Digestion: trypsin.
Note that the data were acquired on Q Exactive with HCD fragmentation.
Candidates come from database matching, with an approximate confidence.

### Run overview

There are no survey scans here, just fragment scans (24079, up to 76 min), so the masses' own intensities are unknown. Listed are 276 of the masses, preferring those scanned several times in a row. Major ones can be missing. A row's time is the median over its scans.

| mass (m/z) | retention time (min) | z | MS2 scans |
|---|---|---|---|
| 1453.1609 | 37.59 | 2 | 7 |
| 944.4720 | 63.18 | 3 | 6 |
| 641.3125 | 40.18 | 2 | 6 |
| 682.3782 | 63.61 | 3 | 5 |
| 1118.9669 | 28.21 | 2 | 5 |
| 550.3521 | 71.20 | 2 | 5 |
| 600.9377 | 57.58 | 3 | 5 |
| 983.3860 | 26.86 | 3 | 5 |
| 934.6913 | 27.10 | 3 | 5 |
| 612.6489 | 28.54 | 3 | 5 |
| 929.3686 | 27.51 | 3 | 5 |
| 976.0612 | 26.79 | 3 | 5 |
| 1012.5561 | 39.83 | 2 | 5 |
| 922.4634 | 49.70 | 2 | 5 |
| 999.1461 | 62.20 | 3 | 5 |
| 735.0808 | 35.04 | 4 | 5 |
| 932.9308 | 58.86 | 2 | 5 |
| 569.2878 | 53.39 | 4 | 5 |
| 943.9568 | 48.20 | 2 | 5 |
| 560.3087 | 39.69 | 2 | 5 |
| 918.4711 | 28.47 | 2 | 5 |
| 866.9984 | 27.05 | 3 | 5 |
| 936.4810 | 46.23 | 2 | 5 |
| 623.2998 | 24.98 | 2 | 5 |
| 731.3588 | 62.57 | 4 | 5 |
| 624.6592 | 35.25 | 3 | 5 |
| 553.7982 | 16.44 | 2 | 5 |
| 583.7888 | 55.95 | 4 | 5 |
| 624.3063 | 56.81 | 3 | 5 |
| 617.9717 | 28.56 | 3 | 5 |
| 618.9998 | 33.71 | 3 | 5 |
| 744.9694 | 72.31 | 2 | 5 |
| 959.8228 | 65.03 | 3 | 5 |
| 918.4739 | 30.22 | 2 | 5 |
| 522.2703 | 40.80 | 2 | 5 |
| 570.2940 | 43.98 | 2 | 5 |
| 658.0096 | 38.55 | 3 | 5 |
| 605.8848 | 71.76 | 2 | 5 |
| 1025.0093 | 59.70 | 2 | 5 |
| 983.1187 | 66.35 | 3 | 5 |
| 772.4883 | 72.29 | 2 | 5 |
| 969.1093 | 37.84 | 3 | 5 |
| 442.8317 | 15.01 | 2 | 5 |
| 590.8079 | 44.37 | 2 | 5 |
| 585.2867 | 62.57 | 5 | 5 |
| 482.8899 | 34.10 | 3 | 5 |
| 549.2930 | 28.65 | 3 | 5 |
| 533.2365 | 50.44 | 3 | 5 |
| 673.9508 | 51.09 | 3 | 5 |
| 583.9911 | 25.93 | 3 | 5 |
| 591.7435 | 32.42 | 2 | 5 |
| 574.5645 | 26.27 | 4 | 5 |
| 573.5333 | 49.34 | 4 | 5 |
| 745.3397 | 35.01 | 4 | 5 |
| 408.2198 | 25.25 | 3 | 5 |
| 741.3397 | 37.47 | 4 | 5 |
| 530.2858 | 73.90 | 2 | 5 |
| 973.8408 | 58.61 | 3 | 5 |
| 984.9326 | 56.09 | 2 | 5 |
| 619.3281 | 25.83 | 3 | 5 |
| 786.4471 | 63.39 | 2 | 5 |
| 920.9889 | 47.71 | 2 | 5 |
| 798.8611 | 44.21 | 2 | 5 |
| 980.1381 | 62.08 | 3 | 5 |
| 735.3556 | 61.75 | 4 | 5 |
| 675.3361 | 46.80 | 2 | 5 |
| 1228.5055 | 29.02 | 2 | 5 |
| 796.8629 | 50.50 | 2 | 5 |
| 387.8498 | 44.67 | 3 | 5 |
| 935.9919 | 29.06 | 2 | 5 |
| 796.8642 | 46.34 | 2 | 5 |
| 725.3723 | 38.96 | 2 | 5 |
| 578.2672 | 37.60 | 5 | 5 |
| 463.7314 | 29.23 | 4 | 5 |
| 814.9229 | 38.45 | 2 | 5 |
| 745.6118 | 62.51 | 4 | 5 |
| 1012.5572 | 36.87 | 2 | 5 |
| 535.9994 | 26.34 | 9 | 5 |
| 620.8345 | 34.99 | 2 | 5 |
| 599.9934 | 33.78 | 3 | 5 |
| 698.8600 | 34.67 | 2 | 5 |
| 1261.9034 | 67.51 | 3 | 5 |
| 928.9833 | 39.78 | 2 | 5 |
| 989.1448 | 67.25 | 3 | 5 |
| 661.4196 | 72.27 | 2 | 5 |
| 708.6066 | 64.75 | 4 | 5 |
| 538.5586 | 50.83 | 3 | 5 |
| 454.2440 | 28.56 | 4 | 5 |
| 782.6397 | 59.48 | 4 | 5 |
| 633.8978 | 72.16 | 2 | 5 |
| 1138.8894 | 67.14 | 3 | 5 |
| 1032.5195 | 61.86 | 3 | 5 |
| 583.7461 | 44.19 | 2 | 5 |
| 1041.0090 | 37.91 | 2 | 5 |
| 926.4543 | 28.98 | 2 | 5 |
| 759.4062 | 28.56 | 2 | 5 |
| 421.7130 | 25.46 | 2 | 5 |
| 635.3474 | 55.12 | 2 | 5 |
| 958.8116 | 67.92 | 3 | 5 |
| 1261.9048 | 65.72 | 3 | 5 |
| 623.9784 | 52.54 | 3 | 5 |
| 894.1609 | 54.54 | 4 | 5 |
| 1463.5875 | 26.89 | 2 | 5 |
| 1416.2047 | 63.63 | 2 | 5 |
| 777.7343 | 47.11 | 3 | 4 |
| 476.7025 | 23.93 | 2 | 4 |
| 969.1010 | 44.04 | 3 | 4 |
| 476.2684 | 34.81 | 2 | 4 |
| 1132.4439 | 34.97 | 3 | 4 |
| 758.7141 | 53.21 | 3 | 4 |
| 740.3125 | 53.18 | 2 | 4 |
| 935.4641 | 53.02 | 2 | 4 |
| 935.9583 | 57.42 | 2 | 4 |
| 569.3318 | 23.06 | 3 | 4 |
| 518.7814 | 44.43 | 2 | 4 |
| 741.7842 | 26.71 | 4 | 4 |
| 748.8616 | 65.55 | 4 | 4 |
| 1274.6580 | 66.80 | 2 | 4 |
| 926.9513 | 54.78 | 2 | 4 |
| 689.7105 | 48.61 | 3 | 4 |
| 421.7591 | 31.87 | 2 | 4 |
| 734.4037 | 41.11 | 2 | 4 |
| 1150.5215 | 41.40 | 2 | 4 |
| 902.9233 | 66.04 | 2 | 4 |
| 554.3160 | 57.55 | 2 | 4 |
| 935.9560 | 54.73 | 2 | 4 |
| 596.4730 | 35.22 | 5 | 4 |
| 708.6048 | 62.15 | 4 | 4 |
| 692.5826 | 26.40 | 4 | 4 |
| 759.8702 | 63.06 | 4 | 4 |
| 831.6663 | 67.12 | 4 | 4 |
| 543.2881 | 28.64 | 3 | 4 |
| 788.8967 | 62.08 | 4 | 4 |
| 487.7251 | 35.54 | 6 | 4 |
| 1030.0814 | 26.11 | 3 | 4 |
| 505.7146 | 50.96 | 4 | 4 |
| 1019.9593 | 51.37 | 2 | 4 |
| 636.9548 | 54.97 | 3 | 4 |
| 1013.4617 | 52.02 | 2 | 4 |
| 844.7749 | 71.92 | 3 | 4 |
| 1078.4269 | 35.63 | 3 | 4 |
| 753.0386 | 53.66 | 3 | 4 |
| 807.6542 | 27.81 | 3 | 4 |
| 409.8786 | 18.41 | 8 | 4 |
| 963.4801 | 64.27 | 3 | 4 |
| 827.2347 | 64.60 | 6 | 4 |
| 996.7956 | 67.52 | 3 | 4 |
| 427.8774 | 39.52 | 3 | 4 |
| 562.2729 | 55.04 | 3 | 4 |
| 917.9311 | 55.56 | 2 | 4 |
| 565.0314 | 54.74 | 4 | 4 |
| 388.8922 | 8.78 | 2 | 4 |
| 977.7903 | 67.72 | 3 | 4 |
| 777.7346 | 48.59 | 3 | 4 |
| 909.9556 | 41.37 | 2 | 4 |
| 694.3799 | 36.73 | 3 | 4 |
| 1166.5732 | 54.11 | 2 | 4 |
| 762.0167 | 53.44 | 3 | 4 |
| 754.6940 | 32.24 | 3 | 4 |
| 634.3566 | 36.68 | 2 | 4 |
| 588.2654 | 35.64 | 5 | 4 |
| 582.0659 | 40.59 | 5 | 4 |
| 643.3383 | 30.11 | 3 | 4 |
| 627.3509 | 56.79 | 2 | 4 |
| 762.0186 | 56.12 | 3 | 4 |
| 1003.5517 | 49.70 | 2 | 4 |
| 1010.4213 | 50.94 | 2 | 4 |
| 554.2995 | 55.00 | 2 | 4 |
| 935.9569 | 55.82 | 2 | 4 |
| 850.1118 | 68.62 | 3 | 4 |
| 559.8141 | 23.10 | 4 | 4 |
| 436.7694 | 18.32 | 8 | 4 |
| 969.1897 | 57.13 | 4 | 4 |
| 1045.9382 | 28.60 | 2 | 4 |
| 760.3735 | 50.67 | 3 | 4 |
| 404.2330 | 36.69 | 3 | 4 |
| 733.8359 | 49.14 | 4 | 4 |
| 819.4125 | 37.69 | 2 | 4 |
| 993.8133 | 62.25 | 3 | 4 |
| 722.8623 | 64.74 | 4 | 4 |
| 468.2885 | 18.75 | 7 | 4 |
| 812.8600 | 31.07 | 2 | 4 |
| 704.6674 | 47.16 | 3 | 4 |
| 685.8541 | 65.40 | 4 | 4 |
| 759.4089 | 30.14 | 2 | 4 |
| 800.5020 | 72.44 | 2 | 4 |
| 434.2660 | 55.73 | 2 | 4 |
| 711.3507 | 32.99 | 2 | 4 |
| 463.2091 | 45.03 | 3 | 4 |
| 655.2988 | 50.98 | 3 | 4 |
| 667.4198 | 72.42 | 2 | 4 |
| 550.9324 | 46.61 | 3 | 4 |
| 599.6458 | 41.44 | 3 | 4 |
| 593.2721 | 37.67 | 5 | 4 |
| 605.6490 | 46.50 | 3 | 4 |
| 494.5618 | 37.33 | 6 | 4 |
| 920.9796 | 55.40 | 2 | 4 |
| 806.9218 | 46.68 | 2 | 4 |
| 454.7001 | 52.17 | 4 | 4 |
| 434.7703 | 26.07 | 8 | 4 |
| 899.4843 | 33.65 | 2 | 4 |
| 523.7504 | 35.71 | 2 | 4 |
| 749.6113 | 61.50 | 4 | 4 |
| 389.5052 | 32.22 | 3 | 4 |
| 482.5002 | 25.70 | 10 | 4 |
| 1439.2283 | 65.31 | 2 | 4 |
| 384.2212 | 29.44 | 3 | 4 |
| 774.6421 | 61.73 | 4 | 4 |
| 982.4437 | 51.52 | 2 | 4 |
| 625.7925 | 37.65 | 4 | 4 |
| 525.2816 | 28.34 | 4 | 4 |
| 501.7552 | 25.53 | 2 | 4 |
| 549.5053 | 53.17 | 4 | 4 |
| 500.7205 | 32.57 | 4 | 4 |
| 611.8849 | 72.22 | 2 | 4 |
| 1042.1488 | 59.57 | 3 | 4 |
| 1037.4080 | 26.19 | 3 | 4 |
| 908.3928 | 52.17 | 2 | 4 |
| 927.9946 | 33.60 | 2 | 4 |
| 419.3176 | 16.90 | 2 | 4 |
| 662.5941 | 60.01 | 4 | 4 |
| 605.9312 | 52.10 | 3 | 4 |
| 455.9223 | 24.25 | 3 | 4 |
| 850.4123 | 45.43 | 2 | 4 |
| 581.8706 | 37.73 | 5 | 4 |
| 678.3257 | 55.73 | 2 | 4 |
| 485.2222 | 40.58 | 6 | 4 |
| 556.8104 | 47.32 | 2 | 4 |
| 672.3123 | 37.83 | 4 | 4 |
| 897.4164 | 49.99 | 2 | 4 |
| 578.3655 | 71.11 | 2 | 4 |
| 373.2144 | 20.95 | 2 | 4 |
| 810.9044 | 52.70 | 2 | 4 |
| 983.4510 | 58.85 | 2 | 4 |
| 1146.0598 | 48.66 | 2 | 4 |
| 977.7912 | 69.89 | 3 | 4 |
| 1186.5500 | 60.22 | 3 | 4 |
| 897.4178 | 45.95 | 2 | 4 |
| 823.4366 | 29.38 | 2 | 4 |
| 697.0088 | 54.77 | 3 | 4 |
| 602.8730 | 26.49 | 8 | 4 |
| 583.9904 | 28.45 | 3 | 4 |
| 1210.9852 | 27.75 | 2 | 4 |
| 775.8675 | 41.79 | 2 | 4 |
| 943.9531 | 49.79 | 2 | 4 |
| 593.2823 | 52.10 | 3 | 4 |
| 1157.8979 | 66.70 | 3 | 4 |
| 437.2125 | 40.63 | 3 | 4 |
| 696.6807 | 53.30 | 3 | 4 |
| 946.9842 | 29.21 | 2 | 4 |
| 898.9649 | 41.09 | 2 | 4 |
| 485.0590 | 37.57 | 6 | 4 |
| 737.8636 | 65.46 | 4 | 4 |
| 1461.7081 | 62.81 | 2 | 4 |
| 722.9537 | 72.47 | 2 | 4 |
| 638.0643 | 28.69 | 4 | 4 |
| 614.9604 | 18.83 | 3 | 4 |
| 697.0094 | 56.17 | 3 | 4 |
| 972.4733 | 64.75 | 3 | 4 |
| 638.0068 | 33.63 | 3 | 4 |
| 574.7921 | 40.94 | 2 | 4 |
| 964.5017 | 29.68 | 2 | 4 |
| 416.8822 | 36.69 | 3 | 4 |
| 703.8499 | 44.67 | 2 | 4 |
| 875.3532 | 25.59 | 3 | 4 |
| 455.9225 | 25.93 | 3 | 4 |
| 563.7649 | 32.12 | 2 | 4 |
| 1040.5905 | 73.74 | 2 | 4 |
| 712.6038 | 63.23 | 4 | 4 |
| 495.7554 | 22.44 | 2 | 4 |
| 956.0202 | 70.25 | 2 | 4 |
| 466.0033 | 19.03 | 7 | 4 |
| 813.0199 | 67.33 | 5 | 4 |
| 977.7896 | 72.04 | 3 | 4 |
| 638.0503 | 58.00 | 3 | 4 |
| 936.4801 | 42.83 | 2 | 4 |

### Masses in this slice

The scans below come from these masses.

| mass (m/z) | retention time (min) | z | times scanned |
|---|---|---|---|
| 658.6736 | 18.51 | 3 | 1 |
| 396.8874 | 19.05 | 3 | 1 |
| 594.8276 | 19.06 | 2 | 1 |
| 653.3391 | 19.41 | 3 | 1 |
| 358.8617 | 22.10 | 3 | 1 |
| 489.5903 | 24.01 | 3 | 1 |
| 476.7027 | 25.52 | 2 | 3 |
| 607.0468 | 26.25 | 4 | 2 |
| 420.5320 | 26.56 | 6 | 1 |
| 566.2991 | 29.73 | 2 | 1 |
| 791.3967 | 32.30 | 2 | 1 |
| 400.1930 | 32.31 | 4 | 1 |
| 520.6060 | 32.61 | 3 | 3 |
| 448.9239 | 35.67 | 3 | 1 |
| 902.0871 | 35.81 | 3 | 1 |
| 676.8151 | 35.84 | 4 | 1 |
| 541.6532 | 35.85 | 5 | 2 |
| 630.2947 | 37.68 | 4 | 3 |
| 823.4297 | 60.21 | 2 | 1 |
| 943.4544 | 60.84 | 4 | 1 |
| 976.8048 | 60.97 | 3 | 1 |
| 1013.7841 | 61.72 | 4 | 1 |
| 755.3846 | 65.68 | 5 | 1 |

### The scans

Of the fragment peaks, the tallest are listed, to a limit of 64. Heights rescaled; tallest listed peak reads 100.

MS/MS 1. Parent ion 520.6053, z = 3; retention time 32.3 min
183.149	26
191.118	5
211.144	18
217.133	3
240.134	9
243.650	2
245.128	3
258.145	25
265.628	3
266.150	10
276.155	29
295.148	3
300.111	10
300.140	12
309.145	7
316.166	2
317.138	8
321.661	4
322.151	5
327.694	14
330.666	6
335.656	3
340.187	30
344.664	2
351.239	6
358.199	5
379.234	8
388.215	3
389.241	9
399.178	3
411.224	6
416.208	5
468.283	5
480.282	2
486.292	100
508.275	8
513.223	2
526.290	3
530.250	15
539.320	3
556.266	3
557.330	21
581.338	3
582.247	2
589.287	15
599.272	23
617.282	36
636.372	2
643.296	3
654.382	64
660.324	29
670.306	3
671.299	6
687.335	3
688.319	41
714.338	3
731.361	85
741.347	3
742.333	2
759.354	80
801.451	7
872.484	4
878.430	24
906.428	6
Peaks accounted for:
| m/z | ion |
|---|---|
| 183.149 | internal-PI-CO |
| 211.144 | internal-PI |
| 217.133 | internal-FP-CO |
| 243.650 | y4²⁺ |
| 245.128 | internal-FP |
| 258.145 | y2-H2O |
| 265.628 | b4²⁺ |
| 266.150 | internal-PAP |
| 276.155 | y2 |
| 300.111 | b2-NH3 |
| 300.140 | b5-H2O²⁺ |
| 309.145 | b5²⁺ |
| 316.166 | internal-AFP |
| 317.138 | b2 |
| 327.694 | y6²⁺ |
| 335.656 | b6-H2O²⁺ |
| 340.187 | internal-PIE |
| 344.664 | b6²⁺ |
| 379.234 | internal-PAPI |
| 388.215 | a3 |
| 389.241 | y3 |
| 399.178 | b3-NH3 |
| 411.224 | internal-APIE |
| 416.208 | b3 |
| 468.283 | y4-H2O |
| 486.292 | y4 |
| 508.275 | internal-PAPIE |
| 513.223 | b4-NH3 |
| 530.250 | b4 |
| 539.320 | y5-H2O |
| 557.330 | y5 |
| 589.287 | a5 |
| 599.272 | b5-H2O |
| 617.282 | b5 |
| 636.372 | y6-H2O |
| 654.382 | y6 |
| 660.324 | a6 |
| 670.306 | b6-H2O |
| 671.299 | b6-NH3 |
| 688.319 | b6 |
| 731.361 | a7 |
| 741.347 | b7-H2O |
| 742.333 | b7-NH3 |
| 759.354 | b7 |
| 801.451 | y7 |
| 872.484 | y8 |
| 878.430 | a8 |
| 906.428 | b8 |
Possible sequences:
- C(cam)RVNSAAFPAPIEK, secure

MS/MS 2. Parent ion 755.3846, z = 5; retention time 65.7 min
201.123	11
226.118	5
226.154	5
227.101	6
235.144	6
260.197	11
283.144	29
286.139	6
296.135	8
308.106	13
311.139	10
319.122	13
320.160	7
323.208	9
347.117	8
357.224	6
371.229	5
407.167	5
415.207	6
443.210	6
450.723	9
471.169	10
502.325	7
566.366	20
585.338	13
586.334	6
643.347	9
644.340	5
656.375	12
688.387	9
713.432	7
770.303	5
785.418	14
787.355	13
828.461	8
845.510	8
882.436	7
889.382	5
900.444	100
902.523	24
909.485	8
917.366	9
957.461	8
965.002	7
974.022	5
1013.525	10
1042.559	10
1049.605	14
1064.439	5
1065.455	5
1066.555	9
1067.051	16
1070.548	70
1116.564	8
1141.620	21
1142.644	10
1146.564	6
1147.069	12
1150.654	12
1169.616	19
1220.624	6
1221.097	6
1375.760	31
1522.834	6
Peaks accounted for:
| m/z | ion |
|---|---|
| 201.123 | b2 |
| 260.197 | y2 |
| 357.224 | b3 |
| 371.229 | y3-H2O |
| 502.325 | y4 |
| 845.510 | y8 |
| 902.523 | y9 |
| 957.461 | b24³⁺ |
| 1049.605 | y10 |
| 1150.654 | y11 |
Possible sequences:
- ISRMEAEDLGIYFC(cam)SQTTHVPWTFGGGTKLEIK at M+1, probable

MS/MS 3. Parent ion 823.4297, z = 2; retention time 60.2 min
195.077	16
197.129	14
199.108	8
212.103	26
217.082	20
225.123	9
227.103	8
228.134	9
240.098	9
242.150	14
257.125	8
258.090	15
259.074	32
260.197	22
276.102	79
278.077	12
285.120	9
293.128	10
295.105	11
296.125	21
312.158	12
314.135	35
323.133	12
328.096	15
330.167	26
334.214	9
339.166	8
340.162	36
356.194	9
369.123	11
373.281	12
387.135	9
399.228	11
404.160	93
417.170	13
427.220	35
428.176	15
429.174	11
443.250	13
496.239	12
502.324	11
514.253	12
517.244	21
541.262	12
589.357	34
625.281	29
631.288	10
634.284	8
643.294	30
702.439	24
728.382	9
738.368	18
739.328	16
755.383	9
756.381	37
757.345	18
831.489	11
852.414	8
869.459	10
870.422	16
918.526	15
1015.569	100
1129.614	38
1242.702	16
Peaks accounted for:
| m/z | ion |
|---|---|
| 212.103 | b2-CH4SO |
| 217.082 | internal-SE |
| 228.134 | internal-LN |
| 242.150 | internal-QL |
| 257.125 | internal-QQ |
| 258.090 | b2-H2O |
| 259.074 | b2-NH3 |
| 260.197 | y2 |
| 276.102 | b2 |
| 296.125 | internal-PSE-H2O |
| 312.158 | internal-SEI-H2O |
| 314.135 | internal-PSE |
| 330.167 | internal-SEI |
| 340.162 | b3-CH4SO |
| 356.194 | internal-QLN |
| 373.281 | y3 |
| 387.135 | b3-NH3 |
| 404.160 | b3 |
| 427.220 | internal-PSEI |
| 428.176 | internal-NPSE |
| 443.250 | internal-ISEI |
| 502.324 | y4 |
| 514.253 | internal-PSEIS |
| 517.244 | b4 |
| 589.357 | y5 |
| 631.288 | b5 |
| 643.294 | internal-PSEISE |
| 702.439 | y6 |
| 831.489 | y7 |
| 1015.569 | y9 |
| 1129.614 | y10 |
| 1242.702 | y11 |
Possible sequences:
- M(ox)QQLNPSEISEIIK, secure

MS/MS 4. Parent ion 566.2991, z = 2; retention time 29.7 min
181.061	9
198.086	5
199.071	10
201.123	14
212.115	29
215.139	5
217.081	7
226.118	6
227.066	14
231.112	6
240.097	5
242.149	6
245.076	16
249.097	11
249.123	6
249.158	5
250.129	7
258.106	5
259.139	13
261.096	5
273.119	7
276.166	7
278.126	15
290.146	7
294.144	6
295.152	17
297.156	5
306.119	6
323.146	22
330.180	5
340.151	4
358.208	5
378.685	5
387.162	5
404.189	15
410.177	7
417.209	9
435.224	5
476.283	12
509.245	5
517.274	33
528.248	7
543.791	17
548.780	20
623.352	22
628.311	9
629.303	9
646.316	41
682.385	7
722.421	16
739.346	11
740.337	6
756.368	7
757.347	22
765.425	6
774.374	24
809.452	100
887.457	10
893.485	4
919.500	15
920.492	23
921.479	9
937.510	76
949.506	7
Peaks accounted for:
| m/z | ion |
|---|---|
| 201.123 | internal-TV |
| 231.112 | internal-FT-H2O |
| 249.123 | internal-FT |
| 259.139 | y2-NH3 |
| 276.166 | y2 |
| 295.152 | a2 |
| 306.119 | b2-NH3 |
| 323.146 | b2 |
| 358.208 | y3-NH3 |
| 410.177 | b3 |
| 435.224 | internal-SVFT |
| 476.283 | y4 |
| 509.245 | b4 |
| 623.352 | y5 |
| 722.421 | y6 |
| 739.346 | b6-H2O |
| 740.337 | b6-NH3 |
| 809.452 | y7 |
| 919.500 | y8-H2O |
| 920.492 | y8-NH3 |
| 937.510 | y8 |
Possible sequences:
- (cam)-HQSVFTVTR, favoured
- H(cam)QSVFTVTR, outside chance
Positional isomers that this scan does not fully resolve.

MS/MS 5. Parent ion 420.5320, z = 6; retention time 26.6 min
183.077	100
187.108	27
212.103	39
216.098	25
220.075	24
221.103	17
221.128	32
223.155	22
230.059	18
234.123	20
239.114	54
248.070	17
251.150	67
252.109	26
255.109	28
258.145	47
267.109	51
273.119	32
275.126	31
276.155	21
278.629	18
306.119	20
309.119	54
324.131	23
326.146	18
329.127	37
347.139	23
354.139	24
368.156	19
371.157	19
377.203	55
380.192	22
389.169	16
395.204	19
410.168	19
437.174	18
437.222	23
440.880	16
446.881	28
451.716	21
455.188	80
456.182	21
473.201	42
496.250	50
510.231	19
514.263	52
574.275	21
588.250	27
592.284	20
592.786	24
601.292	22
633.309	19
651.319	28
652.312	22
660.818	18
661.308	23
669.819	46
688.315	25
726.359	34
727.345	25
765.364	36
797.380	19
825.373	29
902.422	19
Peaks accounted for:
| m/z | ion |
|---|---|
| 183.077 | b2-H2O |
| 187.108 | internal-SV |
| 216.098 | internal-NT |
| 220.075 | internal-C(cam)S-CO |
| 221.103 | internal-HT-H2O |
| 223.155 | internal-LH-CO |
| 230.059 | internal-C(cam)S-H2O |
| 239.114 | internal-HT |
| 248.070 | internal-C(cam)S |
| 251.150 | internal-LH |
| 252.109 | internal-HN |
| 255.109 | internal-GNT-H2O |
| 258.145 | y2-H2O |
| 267.109 | internal-HE |
| 273.119 | internal-GNT |
| 275.126 | internal-HH |
| 276.155 | y2 |
| 306.119 | internal-HEG-H2O |
| 324.131 | internal-HEG |
| 329.127 | internal-C(cam)SV-H2O |
| 347.139 | internal-C(cam)SV |
| 354.139 | b4-H2O |
| 368.156 | internal-HTE |
| 377.203 | y3 |
| 380.192 | internal-LHE |
| 389.169 | internal-HNH |
| 446.881 | y11³⁺ |
| 451.716 | y7²⁺ |
| 455.188 | b5-H2O |
| 473.201 | b5 |
| 496.250 | y4-H2O |
| 514.263 | y4 |
| 592.284 | y10-H2O²⁺ |
| 592.786 | y10-H2O²⁺ isotope |
| 601.292 | y10²⁺ |
| 633.309 | y5-H2O |
| 651.319 | y5 |
| 660.818 | y11-H2O²⁺ |
| 661.308 | y11-NH3²⁺ |
| 669.819 | y11²⁺ |
| 726.359 | y12²⁺ |
| 765.364 | y6 |
| 902.422 | y7 |
Possible sequences:
- EAGNTFTC(cam)SVLHEGLHNHHTEK, probable

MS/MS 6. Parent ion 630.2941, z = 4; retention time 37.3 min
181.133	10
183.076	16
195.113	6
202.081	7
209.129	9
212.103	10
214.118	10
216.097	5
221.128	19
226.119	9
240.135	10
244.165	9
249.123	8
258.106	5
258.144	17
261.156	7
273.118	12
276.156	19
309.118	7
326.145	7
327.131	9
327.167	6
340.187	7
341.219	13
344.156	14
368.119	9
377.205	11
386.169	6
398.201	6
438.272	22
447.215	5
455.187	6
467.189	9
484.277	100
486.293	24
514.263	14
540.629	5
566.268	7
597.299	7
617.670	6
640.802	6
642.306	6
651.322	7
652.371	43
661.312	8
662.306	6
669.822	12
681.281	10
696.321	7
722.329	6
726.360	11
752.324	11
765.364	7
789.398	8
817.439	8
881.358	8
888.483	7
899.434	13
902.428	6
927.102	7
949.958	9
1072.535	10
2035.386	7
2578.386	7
Same neutral mass as scan 5, in a different charge state, but 11 min later. The peaks in common include scan 5's y2, y3, y4, y5, y6, y7, y11²⁺ and y12²⁺.
Peaks accounted for:
| m/z | ion |
|---|---|
| 183.076 | b2-H2O |
| 249.123 | y4-NH3²⁺ |
| 258.106 | b3 |
| 258.144 | y2-H2O |
| 273.118 | internal-GNT |
| 276.156 | y2 |
| 344.156 | internal-AGNT |
| 377.205 | y3 |
| 455.187 | b5-H2O |
| 514.263 | y4 |
| 651.322 | y5 |
| 661.312 | y11-NH3²⁺ |
| 669.822 | y11²⁺ |
| 726.360 | y12²⁺ |
| 752.324 | b14²⁺ |
| 765.364 | y6 |
| 881.358 | b8 |
| 899.434 | y15²⁺ |
| 902.428 | y7 |
| 949.958 | y16²⁺ |
| 1072.535 | y9 |
Possible sequences:
- EAGNTFTC(cam)SVLHEGLHNHHTEK, secure

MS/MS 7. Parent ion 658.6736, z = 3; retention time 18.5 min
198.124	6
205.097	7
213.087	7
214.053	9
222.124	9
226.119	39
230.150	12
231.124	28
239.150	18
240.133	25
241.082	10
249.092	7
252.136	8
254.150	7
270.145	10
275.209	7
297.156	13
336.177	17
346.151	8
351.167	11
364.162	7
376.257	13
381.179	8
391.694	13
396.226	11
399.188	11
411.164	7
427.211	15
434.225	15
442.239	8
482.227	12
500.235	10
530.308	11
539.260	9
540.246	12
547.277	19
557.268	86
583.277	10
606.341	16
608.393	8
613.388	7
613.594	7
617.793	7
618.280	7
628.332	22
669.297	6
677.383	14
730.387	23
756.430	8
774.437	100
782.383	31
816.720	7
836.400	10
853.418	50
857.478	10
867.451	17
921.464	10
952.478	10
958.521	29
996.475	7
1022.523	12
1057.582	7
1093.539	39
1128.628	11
Peaks accounted for:
| m/z | ion |
|---|---|
| 198.124 | internal-PQ-CO |
| 213.087 | internal-DP |
| 226.119 | internal-PQ |
| 230.150 | internal-TK |
| 239.150 | b2-H2O |
| 240.133 | b2-NH3 |
| 249.092 | internal-TM(ox) |
| 252.136 | internal-PAT-H2O |
| 270.145 | internal-PAT |
| 275.209 | y2 |
| 297.156 | internal-PQA |
| 376.257 | y3 |
| 391.694 | b7²⁺ |
| 396.226 | internal-PQAV |
| 399.188 | internal-PATE |
| 427.211 | b8²⁺ |
| 442.239 | b4 |
| 500.235 | internal-PATET |
| 539.260 | b5-H2O |
| 540.246 | b5-NH3 |
| 557.268 | b5 |
| 606.341 | y5 |
| 628.332 | internal-PATETK |
| 677.383 | y6 |
| 756.430 | y7-H2O |
| 774.437 | y7 |
| 782.383 | b7 |
| 836.400 | b8-NH3 |
| 853.418 | b8 |
| 857.478 | y8-CH4SO |
| 921.464 | y8 |
| 952.478 | b9 |
| 958.521 | y9-CH4SO |
| 1022.523 | y9 |
| 1128.628 | y11-CH4SO |
Possible sequences:
- KQNADPQAVTM(ox)PATETKK, secure

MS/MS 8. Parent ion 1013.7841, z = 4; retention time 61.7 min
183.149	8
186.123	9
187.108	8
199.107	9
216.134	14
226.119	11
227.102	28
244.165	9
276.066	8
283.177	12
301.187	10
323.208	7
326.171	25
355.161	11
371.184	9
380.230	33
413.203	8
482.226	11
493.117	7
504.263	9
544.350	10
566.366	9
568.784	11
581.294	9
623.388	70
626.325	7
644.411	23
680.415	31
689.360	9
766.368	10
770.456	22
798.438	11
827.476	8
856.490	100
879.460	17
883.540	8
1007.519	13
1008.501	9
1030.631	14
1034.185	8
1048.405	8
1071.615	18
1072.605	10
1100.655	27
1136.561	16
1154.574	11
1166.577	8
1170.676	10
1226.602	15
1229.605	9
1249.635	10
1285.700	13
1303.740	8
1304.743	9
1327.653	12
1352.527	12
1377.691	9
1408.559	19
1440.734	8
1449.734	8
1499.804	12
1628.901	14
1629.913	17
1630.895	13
Peaks accounted for:
| m/z | ion |
|---|---|
| 326.171 | internal-PDL |
| 504.263 | b8²⁺ |
| 568.784 | b9²⁺ |
| 644.411 | y6 |
| 689.360 | b11²⁺ |
| 766.368 | b6 |
| 798.438 | y15-NH3²⁺ |
| 856.490 | y8 |
| 879.460 | b7 |
| 1007.519 | b8 |
| 1071.615 | y10 |
| 1136.561 | b9 |
| 1170.676 | y11 |
| 1249.635 | b10 |
| 1285.700 | y12 |
| 1377.691 | b11 |
| 1499.804 | y14 |
Possible sequences:
- KLHEEEIQELQAQIQEQHVQIDVDVSKPDLTAALR at M+1, favoured
- KLHEEEIQELQAQIQEQ(deam)HVQIDVDVSKPDLTAALR, outside chance
- KLHEEEIQELQAQIQ(deam)EQHVQIDVDVSKPDLTAALR, outside chance
- KLHEEEIQELQAQ(deam)IQEQHVQIDVDVSKPDLTAALR, outside chance

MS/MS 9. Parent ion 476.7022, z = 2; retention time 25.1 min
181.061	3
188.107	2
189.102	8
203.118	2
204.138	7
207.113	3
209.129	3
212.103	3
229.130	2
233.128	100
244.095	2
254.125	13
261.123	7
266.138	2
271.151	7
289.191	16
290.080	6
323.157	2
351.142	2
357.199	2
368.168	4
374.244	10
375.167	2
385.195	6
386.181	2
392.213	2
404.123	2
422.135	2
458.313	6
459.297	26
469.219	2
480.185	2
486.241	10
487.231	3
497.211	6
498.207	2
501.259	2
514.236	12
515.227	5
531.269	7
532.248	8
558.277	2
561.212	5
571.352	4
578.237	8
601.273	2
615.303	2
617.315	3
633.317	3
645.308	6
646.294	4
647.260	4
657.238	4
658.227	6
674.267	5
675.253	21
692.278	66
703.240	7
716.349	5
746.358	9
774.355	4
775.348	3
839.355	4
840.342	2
Peaks accounted for:
| m/z | ion |
|---|---|
| 233.128 | a2 |
| 244.095 | internal-NE |
| 261.123 | b2 |
| 266.138 | b4²⁺ |
| 271.151 | internal-NR |
| 290.080 | y2-H2O |
| 323.157 | b5²⁺ |
| 375.167 | b3 |
| 385.195 | internal-NRN |
| 404.123 | y3-H2O |
| 422.135 | y3 |
| 514.236 | internal-NRNE |
| 531.269 | b4 |
| 561.212 | y4-NH3 |
| 578.237 | y4 |
| 617.315 | a5 |
| 645.308 | b5 |
| 674.267 | y5-H2O |
| 675.253 | y5-NH3 |
| 692.278 | y5 |
| 746.358 | a6 |
| 774.355 | b6 |
| 839.355 | y6 |
Possible sequences:
- (+26)-SFNRNEC(cam), favoured

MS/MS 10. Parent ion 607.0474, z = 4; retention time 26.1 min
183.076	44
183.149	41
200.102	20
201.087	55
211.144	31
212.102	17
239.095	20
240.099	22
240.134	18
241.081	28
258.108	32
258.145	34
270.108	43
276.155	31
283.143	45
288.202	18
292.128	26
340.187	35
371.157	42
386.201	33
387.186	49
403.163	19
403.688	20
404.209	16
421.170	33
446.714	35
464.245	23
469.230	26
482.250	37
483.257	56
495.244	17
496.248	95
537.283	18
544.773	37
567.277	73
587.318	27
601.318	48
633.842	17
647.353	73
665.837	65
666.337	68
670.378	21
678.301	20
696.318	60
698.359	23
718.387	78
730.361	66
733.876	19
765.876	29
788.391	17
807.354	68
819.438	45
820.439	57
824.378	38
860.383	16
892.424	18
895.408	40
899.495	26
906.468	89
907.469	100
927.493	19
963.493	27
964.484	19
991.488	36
Peaks accounted for:
| m/z | ion |
|---|---|
| 258.145 | y2-H2O |
| 276.155 | y2 |
| 340.187 | internal-PLE |
| 386.201 | y3-H2O |
| 387.186 | y3-NH3 |
| 403.163 | internal-QEY-H2O |
| 403.688 | y6-H2O²⁺ |
| 404.209 | y3 |
| 421.170 | internal-QEY |
| 446.714 | b7²⁺ |
| 469.230 | internal-PLEE |
| 496.248 | b8²⁺ |
| 537.283 | b4 |
| 544.773 | b9²⁺ |
| 567.277 | y4 |
| 601.318 | b10²⁺ |
| 665.837 | b11²⁺ |
| 666.337 | b11²⁺ isotope |
| 678.301 | y5-H2O |
| 696.318 | y5 |
| 730.361 | b12²⁺ |
| 765.876 | b13²⁺ |
| 807.354 | y6-NH3 |
| 824.378 | y6 |
| 892.424 | b7 |
| 895.408 | y7 |
| 927.493 | b8-CH4SO |
| 963.493 | a8 |
| 991.488 | b8 |
Possible sequences:
- KHRDHAM(ox)VPLEEAAQEYQEK, secure

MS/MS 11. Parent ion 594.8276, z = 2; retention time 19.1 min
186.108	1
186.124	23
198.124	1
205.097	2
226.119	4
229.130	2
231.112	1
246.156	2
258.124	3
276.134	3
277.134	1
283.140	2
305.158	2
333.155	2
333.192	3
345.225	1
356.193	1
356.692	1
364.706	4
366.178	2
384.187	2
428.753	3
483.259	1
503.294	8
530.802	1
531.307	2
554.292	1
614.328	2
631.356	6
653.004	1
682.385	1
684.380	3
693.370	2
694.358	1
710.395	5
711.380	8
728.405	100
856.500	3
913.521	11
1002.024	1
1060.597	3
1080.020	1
Peaks accounted for:
| m/z | ion |
|---|---|
| 186.124 | internal-GK |
| 198.124 | internal-PQ-CO |
| 205.097 | internal-FG |
| 226.119 | internal-PQ |
| 229.130 | y2-NH3 |
| 246.156 | y2 |
| 258.124 | b3-H2O |
| 276.134 | b3 |
| 283.140 | internal-PQG |
| 305.158 | a4 |
| 333.155 | b4 |
| 333.192 | internal-FGK |
| 345.225 | y3 |
| 356.193 | y7-NH3²⁺ |
| 364.706 | y7²⁺ |
| 384.187 | internal-PQGT |
| 428.753 | y8²⁺ |
| 483.259 | internal-PQGTV |
| 503.294 | y5 |
| 530.802 | y10²⁺ |
| 531.307 | y10²⁺ isotope |
| 554.292 | internal-PQGTVA |
| 614.328 | y6-NH3 |
| 631.356 | y6 |
| 710.395 | y7-H2O |
| 711.380 | y7-NH3 |
| 728.405 | y7 |
| 856.500 | y8 |
| 913.521 | y9 |
| 1060.597 | y10 |
Possible sequences:
- GAFGKPQGTVAR, secure

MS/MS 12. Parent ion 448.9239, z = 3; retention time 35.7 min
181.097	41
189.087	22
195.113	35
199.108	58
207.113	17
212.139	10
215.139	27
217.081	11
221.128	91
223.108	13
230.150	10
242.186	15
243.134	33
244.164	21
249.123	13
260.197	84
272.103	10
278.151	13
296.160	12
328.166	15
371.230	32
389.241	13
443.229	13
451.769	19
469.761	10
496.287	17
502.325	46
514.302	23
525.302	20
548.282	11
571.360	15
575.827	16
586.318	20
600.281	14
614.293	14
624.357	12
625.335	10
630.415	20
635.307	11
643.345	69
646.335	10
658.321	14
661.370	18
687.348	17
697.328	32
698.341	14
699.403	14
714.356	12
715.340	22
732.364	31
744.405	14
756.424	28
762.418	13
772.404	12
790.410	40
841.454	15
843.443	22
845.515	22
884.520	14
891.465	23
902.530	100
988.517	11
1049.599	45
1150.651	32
Peaks accounted for:
| m/z | ion |
|---|---|
| 181.097 | internal-PT-H2O |
| 195.113 | b2 |
| 199.108 | internal-PT |
| 212.139 | internal-TK-H2O |
| 215.139 | internal-LE-CO |
| 221.128 | internal-TF-CO |
| 230.150 | internal-TK |
| 242.186 | y2-H2O |
| 243.134 | internal-LE |
| 249.123 | internal-TF |
| 260.197 | y2 |
| 278.151 | b3-H2O |
| 296.160 | b3 |
| 371.230 | y3-H2O |
| 389.241 | y3 |
| 443.229 | b4 |
| 451.769 | y9²⁺ |
| 469.761 | b10-H2O²⁺ |
| 502.325 | y4 |
| 525.302 | y10²⁺ |
| 575.827 | y11²⁺ |
| 614.293 | b7 |
| 624.357 | y12²⁺ |
| 630.415 | y5 |
| 687.348 | a8 |
| 697.328 | b8-H2O |
| 715.340 | b8 |
| 843.443 | b9 |
| 845.515 | y8 |
| 884.520 | y9-H2O |
| 902.530 | y9 |
| 1049.599 | y10 |
| 1150.651 | y11 |
Possible sequences:
- PPTFGGGTKLEIK, secure

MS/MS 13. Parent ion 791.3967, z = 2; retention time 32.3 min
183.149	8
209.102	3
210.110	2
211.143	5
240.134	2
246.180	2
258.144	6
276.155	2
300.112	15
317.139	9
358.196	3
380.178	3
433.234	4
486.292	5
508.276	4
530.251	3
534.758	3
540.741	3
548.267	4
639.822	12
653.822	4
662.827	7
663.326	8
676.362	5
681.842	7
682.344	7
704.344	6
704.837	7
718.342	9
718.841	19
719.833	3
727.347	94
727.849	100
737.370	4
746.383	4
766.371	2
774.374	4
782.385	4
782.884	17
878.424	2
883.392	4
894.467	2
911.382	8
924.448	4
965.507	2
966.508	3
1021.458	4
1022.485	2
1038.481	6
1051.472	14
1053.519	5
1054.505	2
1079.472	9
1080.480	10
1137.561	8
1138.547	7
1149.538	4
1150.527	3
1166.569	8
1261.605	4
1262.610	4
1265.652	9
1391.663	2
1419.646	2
Peaks accounted for: no ion series assigned
Possible sequences: unknown

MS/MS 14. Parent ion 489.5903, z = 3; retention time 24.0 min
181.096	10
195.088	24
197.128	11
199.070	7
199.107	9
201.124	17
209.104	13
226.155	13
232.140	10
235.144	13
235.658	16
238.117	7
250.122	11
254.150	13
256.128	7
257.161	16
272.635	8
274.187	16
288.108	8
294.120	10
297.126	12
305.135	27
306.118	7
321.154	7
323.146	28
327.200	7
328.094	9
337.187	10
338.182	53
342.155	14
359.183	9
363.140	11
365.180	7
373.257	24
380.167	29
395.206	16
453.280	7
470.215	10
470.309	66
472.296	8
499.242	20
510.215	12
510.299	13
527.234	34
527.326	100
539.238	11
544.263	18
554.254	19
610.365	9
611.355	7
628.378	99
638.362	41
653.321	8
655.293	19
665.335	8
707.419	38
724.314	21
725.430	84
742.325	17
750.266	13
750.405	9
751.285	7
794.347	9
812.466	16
Peaks accounted for:
| m/z | ion |
|---|---|
| 181.096 | internal-PT-H2O |
| 195.088 | internal-HG |
| 197.128 | internal-PV |
| 199.107 | internal-PT |
| 209.104 | internal-AH |
| 235.658 | y4²⁺ |
| 238.117 | internal-PTG-H2O |
| 254.150 | internal-GPV |
| 256.128 | internal-PTG |
| 257.161 | y2-NH3 |
| 274.187 | y2 |
| 305.135 | b3-H2O |
| 306.118 | b3-NH3 |
| 323.146 | b3 |
| 342.155 | internal-HGF |
| 363.140 | b4-NH3 |
| 373.257 | y3 |
| 380.167 | b4 |
| 453.280 | y4-NH3 |
| 470.215 | internal-HGFQ |
| 470.309 | y4 |
| 499.242 | a5 |
| 510.215 | b5-NH3 |
| 510.299 | y5-NH3 |
| 527.234 | b5 |
| 527.326 | y5 |
| 539.238 | b11-NH3²⁺ |
| 610.365 | y6-H2O |
| 611.355 | y6-NH3 |
| 628.378 | y6 |
| 655.293 | b6 |
| 707.419 | y7-H2O |
| 724.314 | b7-H2O |
| 725.430 | y7 |
| 742.325 | b7 |
| 812.466 | y8 |
Possible sequences:
- NAHGFQSPTGPVVR, secure

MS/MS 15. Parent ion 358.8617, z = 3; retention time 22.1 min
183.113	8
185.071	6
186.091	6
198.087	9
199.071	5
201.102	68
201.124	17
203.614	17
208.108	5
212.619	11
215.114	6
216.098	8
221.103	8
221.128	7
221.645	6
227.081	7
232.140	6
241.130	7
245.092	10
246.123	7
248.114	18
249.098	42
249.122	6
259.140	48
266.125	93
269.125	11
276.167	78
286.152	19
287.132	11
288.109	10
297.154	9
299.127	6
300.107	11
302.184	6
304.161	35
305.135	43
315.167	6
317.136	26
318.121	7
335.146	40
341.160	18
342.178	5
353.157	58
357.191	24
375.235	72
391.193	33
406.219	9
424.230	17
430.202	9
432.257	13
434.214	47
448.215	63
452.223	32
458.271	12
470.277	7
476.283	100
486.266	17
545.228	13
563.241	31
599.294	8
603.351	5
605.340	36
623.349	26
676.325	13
Peaks accounted for:
| m/z | ion |
|---|---|
| 183.113 | internal-TV-H2O |
| 198.087 | internal-QS-H2O |
| 201.124 | internal-TV |
| 216.098 | internal-QS |
| 221.128 | internal-FT-CO |
| 248.114 | b2-H2O |
| 249.098 | b2-NH3 |
| 249.122 | internal-FT |
| 259.140 | y2-NH3 |
| 266.125 | b2 |
| 276.167 | y2 |
| 297.154 | internal-QSV-H2O |
| 315.167 | internal-QSV |
| 335.146 | b3-H2O |
| 353.157 | b3 |
| 375.235 | y3 |
| 424.230 | a4 |
| 434.214 | b4-H2O |
| 452.223 | b4 |
| 458.271 | y4-H2O |
| 476.283 | y4 |
| 599.294 | b5 |
| 605.340 | y5-H2O |
| 623.349 | y5 |
Possible sequences:
- HQSVFTVTR, secure

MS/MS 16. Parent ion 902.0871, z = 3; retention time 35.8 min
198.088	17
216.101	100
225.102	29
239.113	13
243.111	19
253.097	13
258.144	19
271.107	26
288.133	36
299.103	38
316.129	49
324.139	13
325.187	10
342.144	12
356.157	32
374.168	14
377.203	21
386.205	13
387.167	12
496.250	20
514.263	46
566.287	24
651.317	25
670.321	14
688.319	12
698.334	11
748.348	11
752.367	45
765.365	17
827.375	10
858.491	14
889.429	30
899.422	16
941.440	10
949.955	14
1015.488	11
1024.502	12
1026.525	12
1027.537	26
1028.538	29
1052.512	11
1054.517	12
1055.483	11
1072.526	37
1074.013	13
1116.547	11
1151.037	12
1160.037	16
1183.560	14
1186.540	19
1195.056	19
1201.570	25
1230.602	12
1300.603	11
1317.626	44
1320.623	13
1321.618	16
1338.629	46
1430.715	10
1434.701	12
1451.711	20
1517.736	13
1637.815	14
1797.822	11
Against scan 5, this peptide measures about 186.09 Da heavier. Recurring here: scan 5's y3, y4, y5 and y6.
Peaks accounted for:
| m/z | ion |
|---|---|
| 239.113 | internal-HT |
| 258.144 | y2-H2O |
| 288.133 | a2 |
| 316.129 | b2 |
| 377.203 | y3 |
| 387.167 | b3 |
| 496.250 | y4-H2O |
| 514.263 | y4 |
| 651.317 | y5 |
| 748.348 | y6-NH3 |
| 765.365 | y6 |
| 899.422 | y15²⁺ |
| 941.440 | y16-NH3²⁺ |
| 949.955 | y16²⁺ |
| 1015.488 | y8 |
| 1054.517 | y9-H2O |
| 1055.483 | y9-NH3 |
| 1072.526 | y9 |
| 1074.013 | y18²⁺ |
| 1151.037 | y20-NH3²⁺ |
| 1183.560 | y10-H2O |
| 1186.540 | y21-NH3²⁺ |
| 1195.056 | y21²⁺ |
| 1201.570 | y10 |
| 1320.623 | y11-H2O |
| 1321.618 | y11-NH3 |
| 1338.629 | y11 |
| 1434.701 | y12-NH3 |
| 1451.711 | y12 |
| 1637.815 | y14 |
| 1797.822 | y15 |
Possible sequences:
- WEAGNTFTC(cam)SVLHEGLHNHHTEK, secure

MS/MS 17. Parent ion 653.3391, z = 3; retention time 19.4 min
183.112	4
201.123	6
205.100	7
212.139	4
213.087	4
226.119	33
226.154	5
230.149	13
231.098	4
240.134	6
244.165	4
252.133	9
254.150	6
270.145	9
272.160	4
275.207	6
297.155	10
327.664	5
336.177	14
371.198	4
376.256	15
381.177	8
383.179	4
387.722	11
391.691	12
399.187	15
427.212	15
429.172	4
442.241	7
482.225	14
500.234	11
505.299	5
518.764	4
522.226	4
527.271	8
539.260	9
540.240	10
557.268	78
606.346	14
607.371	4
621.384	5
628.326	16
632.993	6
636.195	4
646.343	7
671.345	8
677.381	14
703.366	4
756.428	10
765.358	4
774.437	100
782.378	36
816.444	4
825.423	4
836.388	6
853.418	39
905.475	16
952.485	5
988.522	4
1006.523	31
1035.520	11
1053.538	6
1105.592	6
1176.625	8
Relative to scan 7, this peptide measures about 16.00 Da lighter. Recurring here: that scan's b8, b8²⁺, b9, y2, y3, y5, y6 and y7. Moved by the same mass: that scan's y8 to 905.475, y9 to 1006.523.
Peaks accounted for:
| m/z | ion |
|---|---|
| 183.112 | internal-VT-H2O |
| 201.123 | internal-VT |
| 212.139 | internal-TK-H2O |
| 213.087 | internal-DP |
| 226.119 | internal-PQ |
| 230.149 | internal-TK |
| 231.098 | internal-TE |
| 240.134 | b2-NH3 |
| 252.133 | internal-PAT-H2O |
| 254.150 | internal-AVT-H2O |
| 270.145 | internal-PAT |
| 272.160 | internal-AVT |
| 275.207 | y2 |
| 297.155 | internal-PQA |
| 327.664 | b6²⁺ |
| 376.256 | y3 |
| 383.179 | b7-NH3²⁺ |
| 387.722 | y7²⁺ |
| 391.691 | b7²⁺ |
| 399.187 | internal-PATE |
| 427.212 | b8²⁺ |
| 429.172 | internal-QNAD |
| 442.241 | b4 |
| 500.234 | internal-PATET |
| 505.299 | y4 |
| 527.271 | b10²⁺ |
| 539.260 | b5-H2O |
| 540.240 | b5-NH3 |
| 557.268 | b5 |
| 606.346 | y5 |
| 628.326 | internal-PATETK |
| 677.381 | y6 |
| 756.428 | y7-H2O |
| 765.358 | b7-NH3 |
| 774.437 | y7 |
| 782.378 | b7 |
| 825.423 | a8 |
| 836.388 | b8-NH3 |
| 853.418 | b8 |
| 905.475 | y8 |
| 952.485 | b9 |
| 988.522 | y9-H2O |
| 1006.523 | y9 |
| 1035.520 | b10-H2O |
| 1053.538 | b10 |
| 1105.592 | y10 |
| 1176.625 | y11 |
Possible sequences:
- KQNADPQAVTMPATETKK, secure

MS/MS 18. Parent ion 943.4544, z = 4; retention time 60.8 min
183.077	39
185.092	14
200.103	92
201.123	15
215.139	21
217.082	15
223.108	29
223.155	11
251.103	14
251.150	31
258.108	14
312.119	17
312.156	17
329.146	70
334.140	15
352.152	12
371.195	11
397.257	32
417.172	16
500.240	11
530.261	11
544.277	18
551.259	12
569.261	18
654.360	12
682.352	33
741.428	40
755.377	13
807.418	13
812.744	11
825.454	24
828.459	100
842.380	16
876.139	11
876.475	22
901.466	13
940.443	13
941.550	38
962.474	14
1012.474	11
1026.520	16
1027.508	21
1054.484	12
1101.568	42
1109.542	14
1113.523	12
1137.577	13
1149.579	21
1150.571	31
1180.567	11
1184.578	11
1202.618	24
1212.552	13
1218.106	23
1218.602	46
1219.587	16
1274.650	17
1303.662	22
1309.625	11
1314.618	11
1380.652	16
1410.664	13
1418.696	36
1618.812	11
Peaks accounted for:
| m/z | ion |
|---|---|
| 183.077 | b2-NH3 |
| 200.103 | b2 |
| 201.123 | internal-LS |
| 217.082 | internal-TD |
| 223.108 | internal-SY-CO |
| 223.155 | internal-LH-CO |
| 251.103 | internal-SY |
| 251.150 | internal-LH |
| 258.108 | internal-QE |
| 312.119 | b3-NH3 |
| 329.146 | b3 |
| 334.140 | internal-SYT-H2O |
| 352.152 | internal-SYT |
| 371.195 | internal-QEL |
| 397.257 | y3 |
| 741.428 | y7 |
| 828.459 | y8 |
| 940.443 | y26³⁺ |
| 941.550 | y9 |
| 1101.568 | y10 |
| 1202.618 | y11 |
| 1303.662 | y12 |
| 1418.696 | y13 |
| 1618.812 | y15 |
Possible sequences:
- AQELSYTSATTTDQHGLAEFSIDTTC(cam)ISGSSLHIK at M+1, uncertain
- AQELSYTSATTTDQ(deam)HGLAEFSIDTTC(cam)ISGSSLHIK, outside chance
Either deamidation, or the instrument picked a heavier isotope.

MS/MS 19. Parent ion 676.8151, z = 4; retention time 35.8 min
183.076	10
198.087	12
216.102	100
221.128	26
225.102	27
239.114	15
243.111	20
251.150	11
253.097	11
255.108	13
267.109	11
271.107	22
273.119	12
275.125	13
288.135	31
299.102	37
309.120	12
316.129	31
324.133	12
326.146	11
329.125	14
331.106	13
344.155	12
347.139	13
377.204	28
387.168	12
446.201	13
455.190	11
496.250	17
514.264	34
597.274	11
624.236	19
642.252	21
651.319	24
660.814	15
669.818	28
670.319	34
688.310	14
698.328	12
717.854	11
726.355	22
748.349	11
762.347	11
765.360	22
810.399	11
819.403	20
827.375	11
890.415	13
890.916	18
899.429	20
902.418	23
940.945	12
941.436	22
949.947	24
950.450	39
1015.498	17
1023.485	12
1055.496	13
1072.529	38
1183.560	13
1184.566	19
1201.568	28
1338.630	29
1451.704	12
The same neutral mass as scan 16, in a different charge state and at about the same time. Shared peaks include that scan's y6, y8, y9, y10, y11, y12, y15²⁺ and y16²⁺.
Peaks accounted for:
| m/z | ion |
|---|---|
| 239.114 | internal-HT |
| 251.150 | internal-LH |
| 255.108 | internal-GNT-H2O |
| 267.109 | internal-HE |
| 273.119 | internal-GNT |
| 275.125 | internal-HH |
| 288.135 | a2 |
| 316.129 | b2 |
| 329.125 | internal-C(cam)SV-H2O |
| 344.155 | internal-AGNT |
| 347.139 | internal-C(cam)SV |
| 377.204 | y3 |
| 387.168 | b3 |
| 496.250 | y4-H2O |
| 514.264 | y4 |
| 642.252 | b6-NH3 |
| 651.319 | y5 |
| 660.814 | y11-H2O²⁺ |
| 669.818 | y11²⁺ |
| 670.319 | y11²⁺ isotope |
| 717.854 | y12-NH3²⁺ |
| 726.355 | y12²⁺ |
| 748.349 | y6-NH3 |
| 765.360 | y6 |
| 810.399 | y14-H2O²⁺ |
| 819.403 | y14²⁺ |
| 890.415 | y15-H2O²⁺ |
| 890.916 | y15-NH3²⁺ |
| 899.429 | y15²⁺ |
| 902.418 | y7 |
| 940.945 | y16-H2O²⁺ |
| 941.436 | y16-NH3²⁺ |
| 949.947 | y16²⁺ |
| 950.450 | y16²⁺ isotope |
| 1015.498 | y8 |
| 1023.485 | y17²⁺ |
| 1055.496 | y9-NH3 |
| 1072.529 | y9 |
| 1183.560 | y10-H2O |
| 1184.566 | y10-NH3 |
| 1201.568 | y10 |
| 1338.630 | y11 |
| 1451.704 | y12 |
Possible sequences:
- WEAGNTFTC(cam)SVLHEGLHNHHTEK, secure

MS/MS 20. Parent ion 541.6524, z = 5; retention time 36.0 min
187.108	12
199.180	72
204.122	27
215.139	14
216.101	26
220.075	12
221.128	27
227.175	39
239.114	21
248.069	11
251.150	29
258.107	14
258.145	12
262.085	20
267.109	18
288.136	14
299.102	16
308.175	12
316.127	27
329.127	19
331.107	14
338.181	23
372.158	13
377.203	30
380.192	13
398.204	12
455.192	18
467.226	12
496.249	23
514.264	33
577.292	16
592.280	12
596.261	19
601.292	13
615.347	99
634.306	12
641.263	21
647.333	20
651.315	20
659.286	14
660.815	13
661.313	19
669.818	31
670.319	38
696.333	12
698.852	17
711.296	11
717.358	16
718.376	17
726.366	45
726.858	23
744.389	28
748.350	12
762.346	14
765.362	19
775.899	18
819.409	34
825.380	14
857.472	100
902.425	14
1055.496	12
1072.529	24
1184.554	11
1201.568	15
Same neutral mass as scan 19, at another charge and at about the same time. The peaks in common include scan 19's y5, y6, y7, y9, y10, y11²⁺, y12²⁺ and y14²⁺.
Peaks accounted for:
| m/z | ion |
|---|---|
| 258.107 | internal-EAG |
| 258.145 | y2-H2O |
| 288.136 | a2 |
| 316.127 | b2 |
| 377.203 | y3 |
| 380.192 | internal-LHE |
| 496.249 | y4-H2O |
| 514.264 | y4 |
| 592.280 | y10-H2O²⁺ |
| 601.292 | y10²⁺ |
| 634.306 | y5-NH3 |
| 641.263 | b6-H2O |
| 651.315 | y5 |
| 659.286 | b6 |
| 660.815 | y11-H2O²⁺ |
| 661.313 | y11-NH3²⁺ |
| 669.818 | y11²⁺ |
| 670.319 | y11²⁺ isotope |
| 717.358 | y12-H2O²⁺ |
| 726.366 | y12²⁺ |
| 748.350 | y6-NH3 |
| 765.362 | y6 |
| 775.899 | y13²⁺ |
| 819.409 | y14²⁺ |
| 902.425 | y7 |
| 1055.496 | y9-NH3 |
| 1072.529 | y9 |
| 1184.554 | y10-NH3 |
| 1201.568 | y10 |
Possible sequences:
- WEAGNTFTC(cam)SVLHEGLHNHHTEK, secure

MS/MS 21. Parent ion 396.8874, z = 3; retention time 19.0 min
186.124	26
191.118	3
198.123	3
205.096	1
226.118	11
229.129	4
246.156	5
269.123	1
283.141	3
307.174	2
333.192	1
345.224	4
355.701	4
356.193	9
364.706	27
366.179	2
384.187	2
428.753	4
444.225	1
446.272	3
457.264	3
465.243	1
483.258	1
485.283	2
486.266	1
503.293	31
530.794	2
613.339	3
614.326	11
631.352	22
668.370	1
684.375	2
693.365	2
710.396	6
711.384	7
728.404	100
The same neutral mass as scan 11, in a different charge state and at about the same time. Shared peaks include scan 11's y2, y3, y5, y6, y7, y7²⁺, y8²⁺ and y10²⁺.
Peaks accounted for:
| m/z | ion |
|---|---|
| 186.124 | internal-GK |
| 198.123 | internal-PQ-CO |
| 205.096 | internal-FG |
| 226.118 | internal-PQ |
| 229.129 | y2-NH3 |
| 246.156 | y2 |
| 283.141 | internal-PQG |
| 307.174 | y6-H2O²⁺ |
| 333.192 | internal-FGK |
| 345.224 | y3 |
| 355.701 | y7-H2O²⁺ |
| 356.193 | y7-NH3²⁺ |
| 364.706 | y7²⁺ |
| 384.187 | internal-PQGT |
| 428.753 | y8²⁺ |
| 444.225 | b5-NH3 |
| 446.272 | y4 |
| 457.264 | y9²⁺ |
| 483.258 | internal-PQGTV |
| 485.283 | y5-H2O |
| 486.266 | y5-NH3 |
| 503.293 | y5 |
| 530.794 | y10²⁺ |
| 613.339 | y6-H2O |
| 614.326 | y6-NH3 |
| 631.352 | y6 |
| 710.396 | y7-H2O |
| 711.384 | y7-NH3 |
| 728.404 | y7 |
Possible sequences:
- GAFGKPQGTVAR, secure

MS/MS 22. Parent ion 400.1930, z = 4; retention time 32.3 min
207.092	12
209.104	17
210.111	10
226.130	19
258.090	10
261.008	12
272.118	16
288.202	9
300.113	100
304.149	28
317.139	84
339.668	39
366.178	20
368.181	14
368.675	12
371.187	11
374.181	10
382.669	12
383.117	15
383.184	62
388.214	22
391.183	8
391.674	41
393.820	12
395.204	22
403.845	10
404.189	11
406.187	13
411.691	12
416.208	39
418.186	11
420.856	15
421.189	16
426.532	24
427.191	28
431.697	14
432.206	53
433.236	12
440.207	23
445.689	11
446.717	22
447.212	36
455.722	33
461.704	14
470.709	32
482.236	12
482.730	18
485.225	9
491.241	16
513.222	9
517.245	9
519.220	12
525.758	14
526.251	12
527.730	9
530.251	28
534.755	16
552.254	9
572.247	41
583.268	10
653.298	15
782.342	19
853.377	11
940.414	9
Peaks accounted for: no ion series assigned
Possible sequences: no reliable match

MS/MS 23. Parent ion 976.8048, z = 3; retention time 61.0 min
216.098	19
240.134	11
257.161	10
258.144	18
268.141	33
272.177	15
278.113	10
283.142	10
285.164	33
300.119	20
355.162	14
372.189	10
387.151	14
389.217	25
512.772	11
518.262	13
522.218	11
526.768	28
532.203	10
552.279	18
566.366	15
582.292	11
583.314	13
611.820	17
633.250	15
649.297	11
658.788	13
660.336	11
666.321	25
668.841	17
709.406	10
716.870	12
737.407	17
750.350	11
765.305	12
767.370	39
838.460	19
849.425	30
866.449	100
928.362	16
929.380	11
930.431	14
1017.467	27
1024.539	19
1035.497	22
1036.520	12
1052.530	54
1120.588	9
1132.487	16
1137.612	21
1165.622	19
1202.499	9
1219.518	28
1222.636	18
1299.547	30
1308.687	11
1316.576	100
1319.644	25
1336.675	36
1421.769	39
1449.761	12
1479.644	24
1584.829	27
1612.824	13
Peaks accounted for:
| m/z | ion |
|---|---|
| 216.098 | internal-TN |
| 257.161 | y2-H2O |
| 258.144 | y2-NH3 |
| 268.141 | b2-NH3 |
| 278.113 | internal-NY |
| 283.142 | internal-PGQ |
| 285.164 | b2 |
| 300.119 | internal-PSD |
| 372.189 | y3-NH3 |
| 387.151 | internal-PSDS |
| 389.217 | y3 |
| 526.768 | b9²⁺ |
| 552.279 | y4 |
| 582.292 | internal-PGQGLE |
| 583.314 | b10²⁺ |
| 611.820 | b11²⁺ |
| 649.297 | y5-NH3 |
| 658.788 | y11²⁺ |
| 666.321 | y5 |
| 668.841 | b12²⁺ |
| 716.870 | b13-NH3²⁺ |
| 737.407 | b7 |
| 750.350 | y6-NH3 |
| 767.370 | y6 |
| 838.460 | a8 |
| 849.425 | b8-NH3 |
| 866.449 | b8 |
| 930.431 | y7 |
| 1017.467 | y8 |
| 1024.539 | a9 |
| 1035.497 | b9-NH3 |
| 1052.530 | b9 |
| 1132.487 | y9 |
| 1137.612 | a10 |
| 1165.622 | b10 |
| 1202.499 | y10-NH3 |
| 1219.518 | y10 |
| 1222.636 | b11 |
| 1299.547 | y11-NH3 |
| 1308.687 | a12 |
| 1316.576 | y11 |
| 1319.644 | b12-NH3 |
| 1336.675 | b12 |
| 1421.769 | a13 |
| 1449.761 | b13 |
| 1479.644 | y12 |
| 1584.829 | a14 |
| 1612.824 | b14 |
Possible sequences:
- QRPGQGLEWIGNIYPSDSYTNYNQK, secure

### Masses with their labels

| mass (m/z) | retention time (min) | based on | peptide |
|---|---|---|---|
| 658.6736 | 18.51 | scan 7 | KQNADPQAVTM(ox)PATETKK |
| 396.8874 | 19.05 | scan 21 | GAFGKPQGTVAR |
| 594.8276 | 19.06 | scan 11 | GAFGKPQGTVAR |
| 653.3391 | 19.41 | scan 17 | KQNADPQAVTMPATETKK |
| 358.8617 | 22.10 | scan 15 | HQSVFTVTR |
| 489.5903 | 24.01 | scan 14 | NAHGFQSPTGPVVR |
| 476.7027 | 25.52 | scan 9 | (+26)-SFNRNEC(cam) (uncertain) |
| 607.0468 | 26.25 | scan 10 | KHRDHAM(ox)VPLEEAAQEYQEK |
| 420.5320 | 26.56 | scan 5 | EAGNTFTC(cam)SVLHEGLHNHHTEK |
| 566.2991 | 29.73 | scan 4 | (cam)-HQSVFTVTR (site uncertain) |
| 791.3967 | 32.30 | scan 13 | unlabelled |
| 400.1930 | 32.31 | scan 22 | unlabelled |
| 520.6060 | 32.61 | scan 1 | C(cam)RVNSAAFPAPIEK |
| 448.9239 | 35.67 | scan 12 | PPTFGGGTKLEIK |
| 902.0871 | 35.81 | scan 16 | WEAGNTFTC(cam)SVLHEGLHNHHTEK |
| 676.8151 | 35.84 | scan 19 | WEAGNTFTC(cam)SVLHEGLHNHHTEK |
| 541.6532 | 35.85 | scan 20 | WEAGNTFTC(cam)SVLHEGLHNHHTEK |
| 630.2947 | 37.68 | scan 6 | EAGNTFTC(cam)SVLHEGLHNHHTEK |
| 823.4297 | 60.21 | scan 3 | M(ox)QQLNPSEISEIIK |
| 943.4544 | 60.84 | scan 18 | AQELSYTSATTTDQHGLAEFSIDTTC(cam)ISGSSLHIK at M+1 (uncertain) |
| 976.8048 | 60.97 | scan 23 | QRPGQGLEWIGNIYPSDSYTNYNQK |
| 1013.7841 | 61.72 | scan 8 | KLHEEEIQELQAQIQEQHVQIDVDVSKPDLTAALR at M+1 (uncertain) |
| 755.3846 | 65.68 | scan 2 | ISRMEAEDLGIYFC(cam)SQTTHVPWTFGGGTKLEIK at M+1 |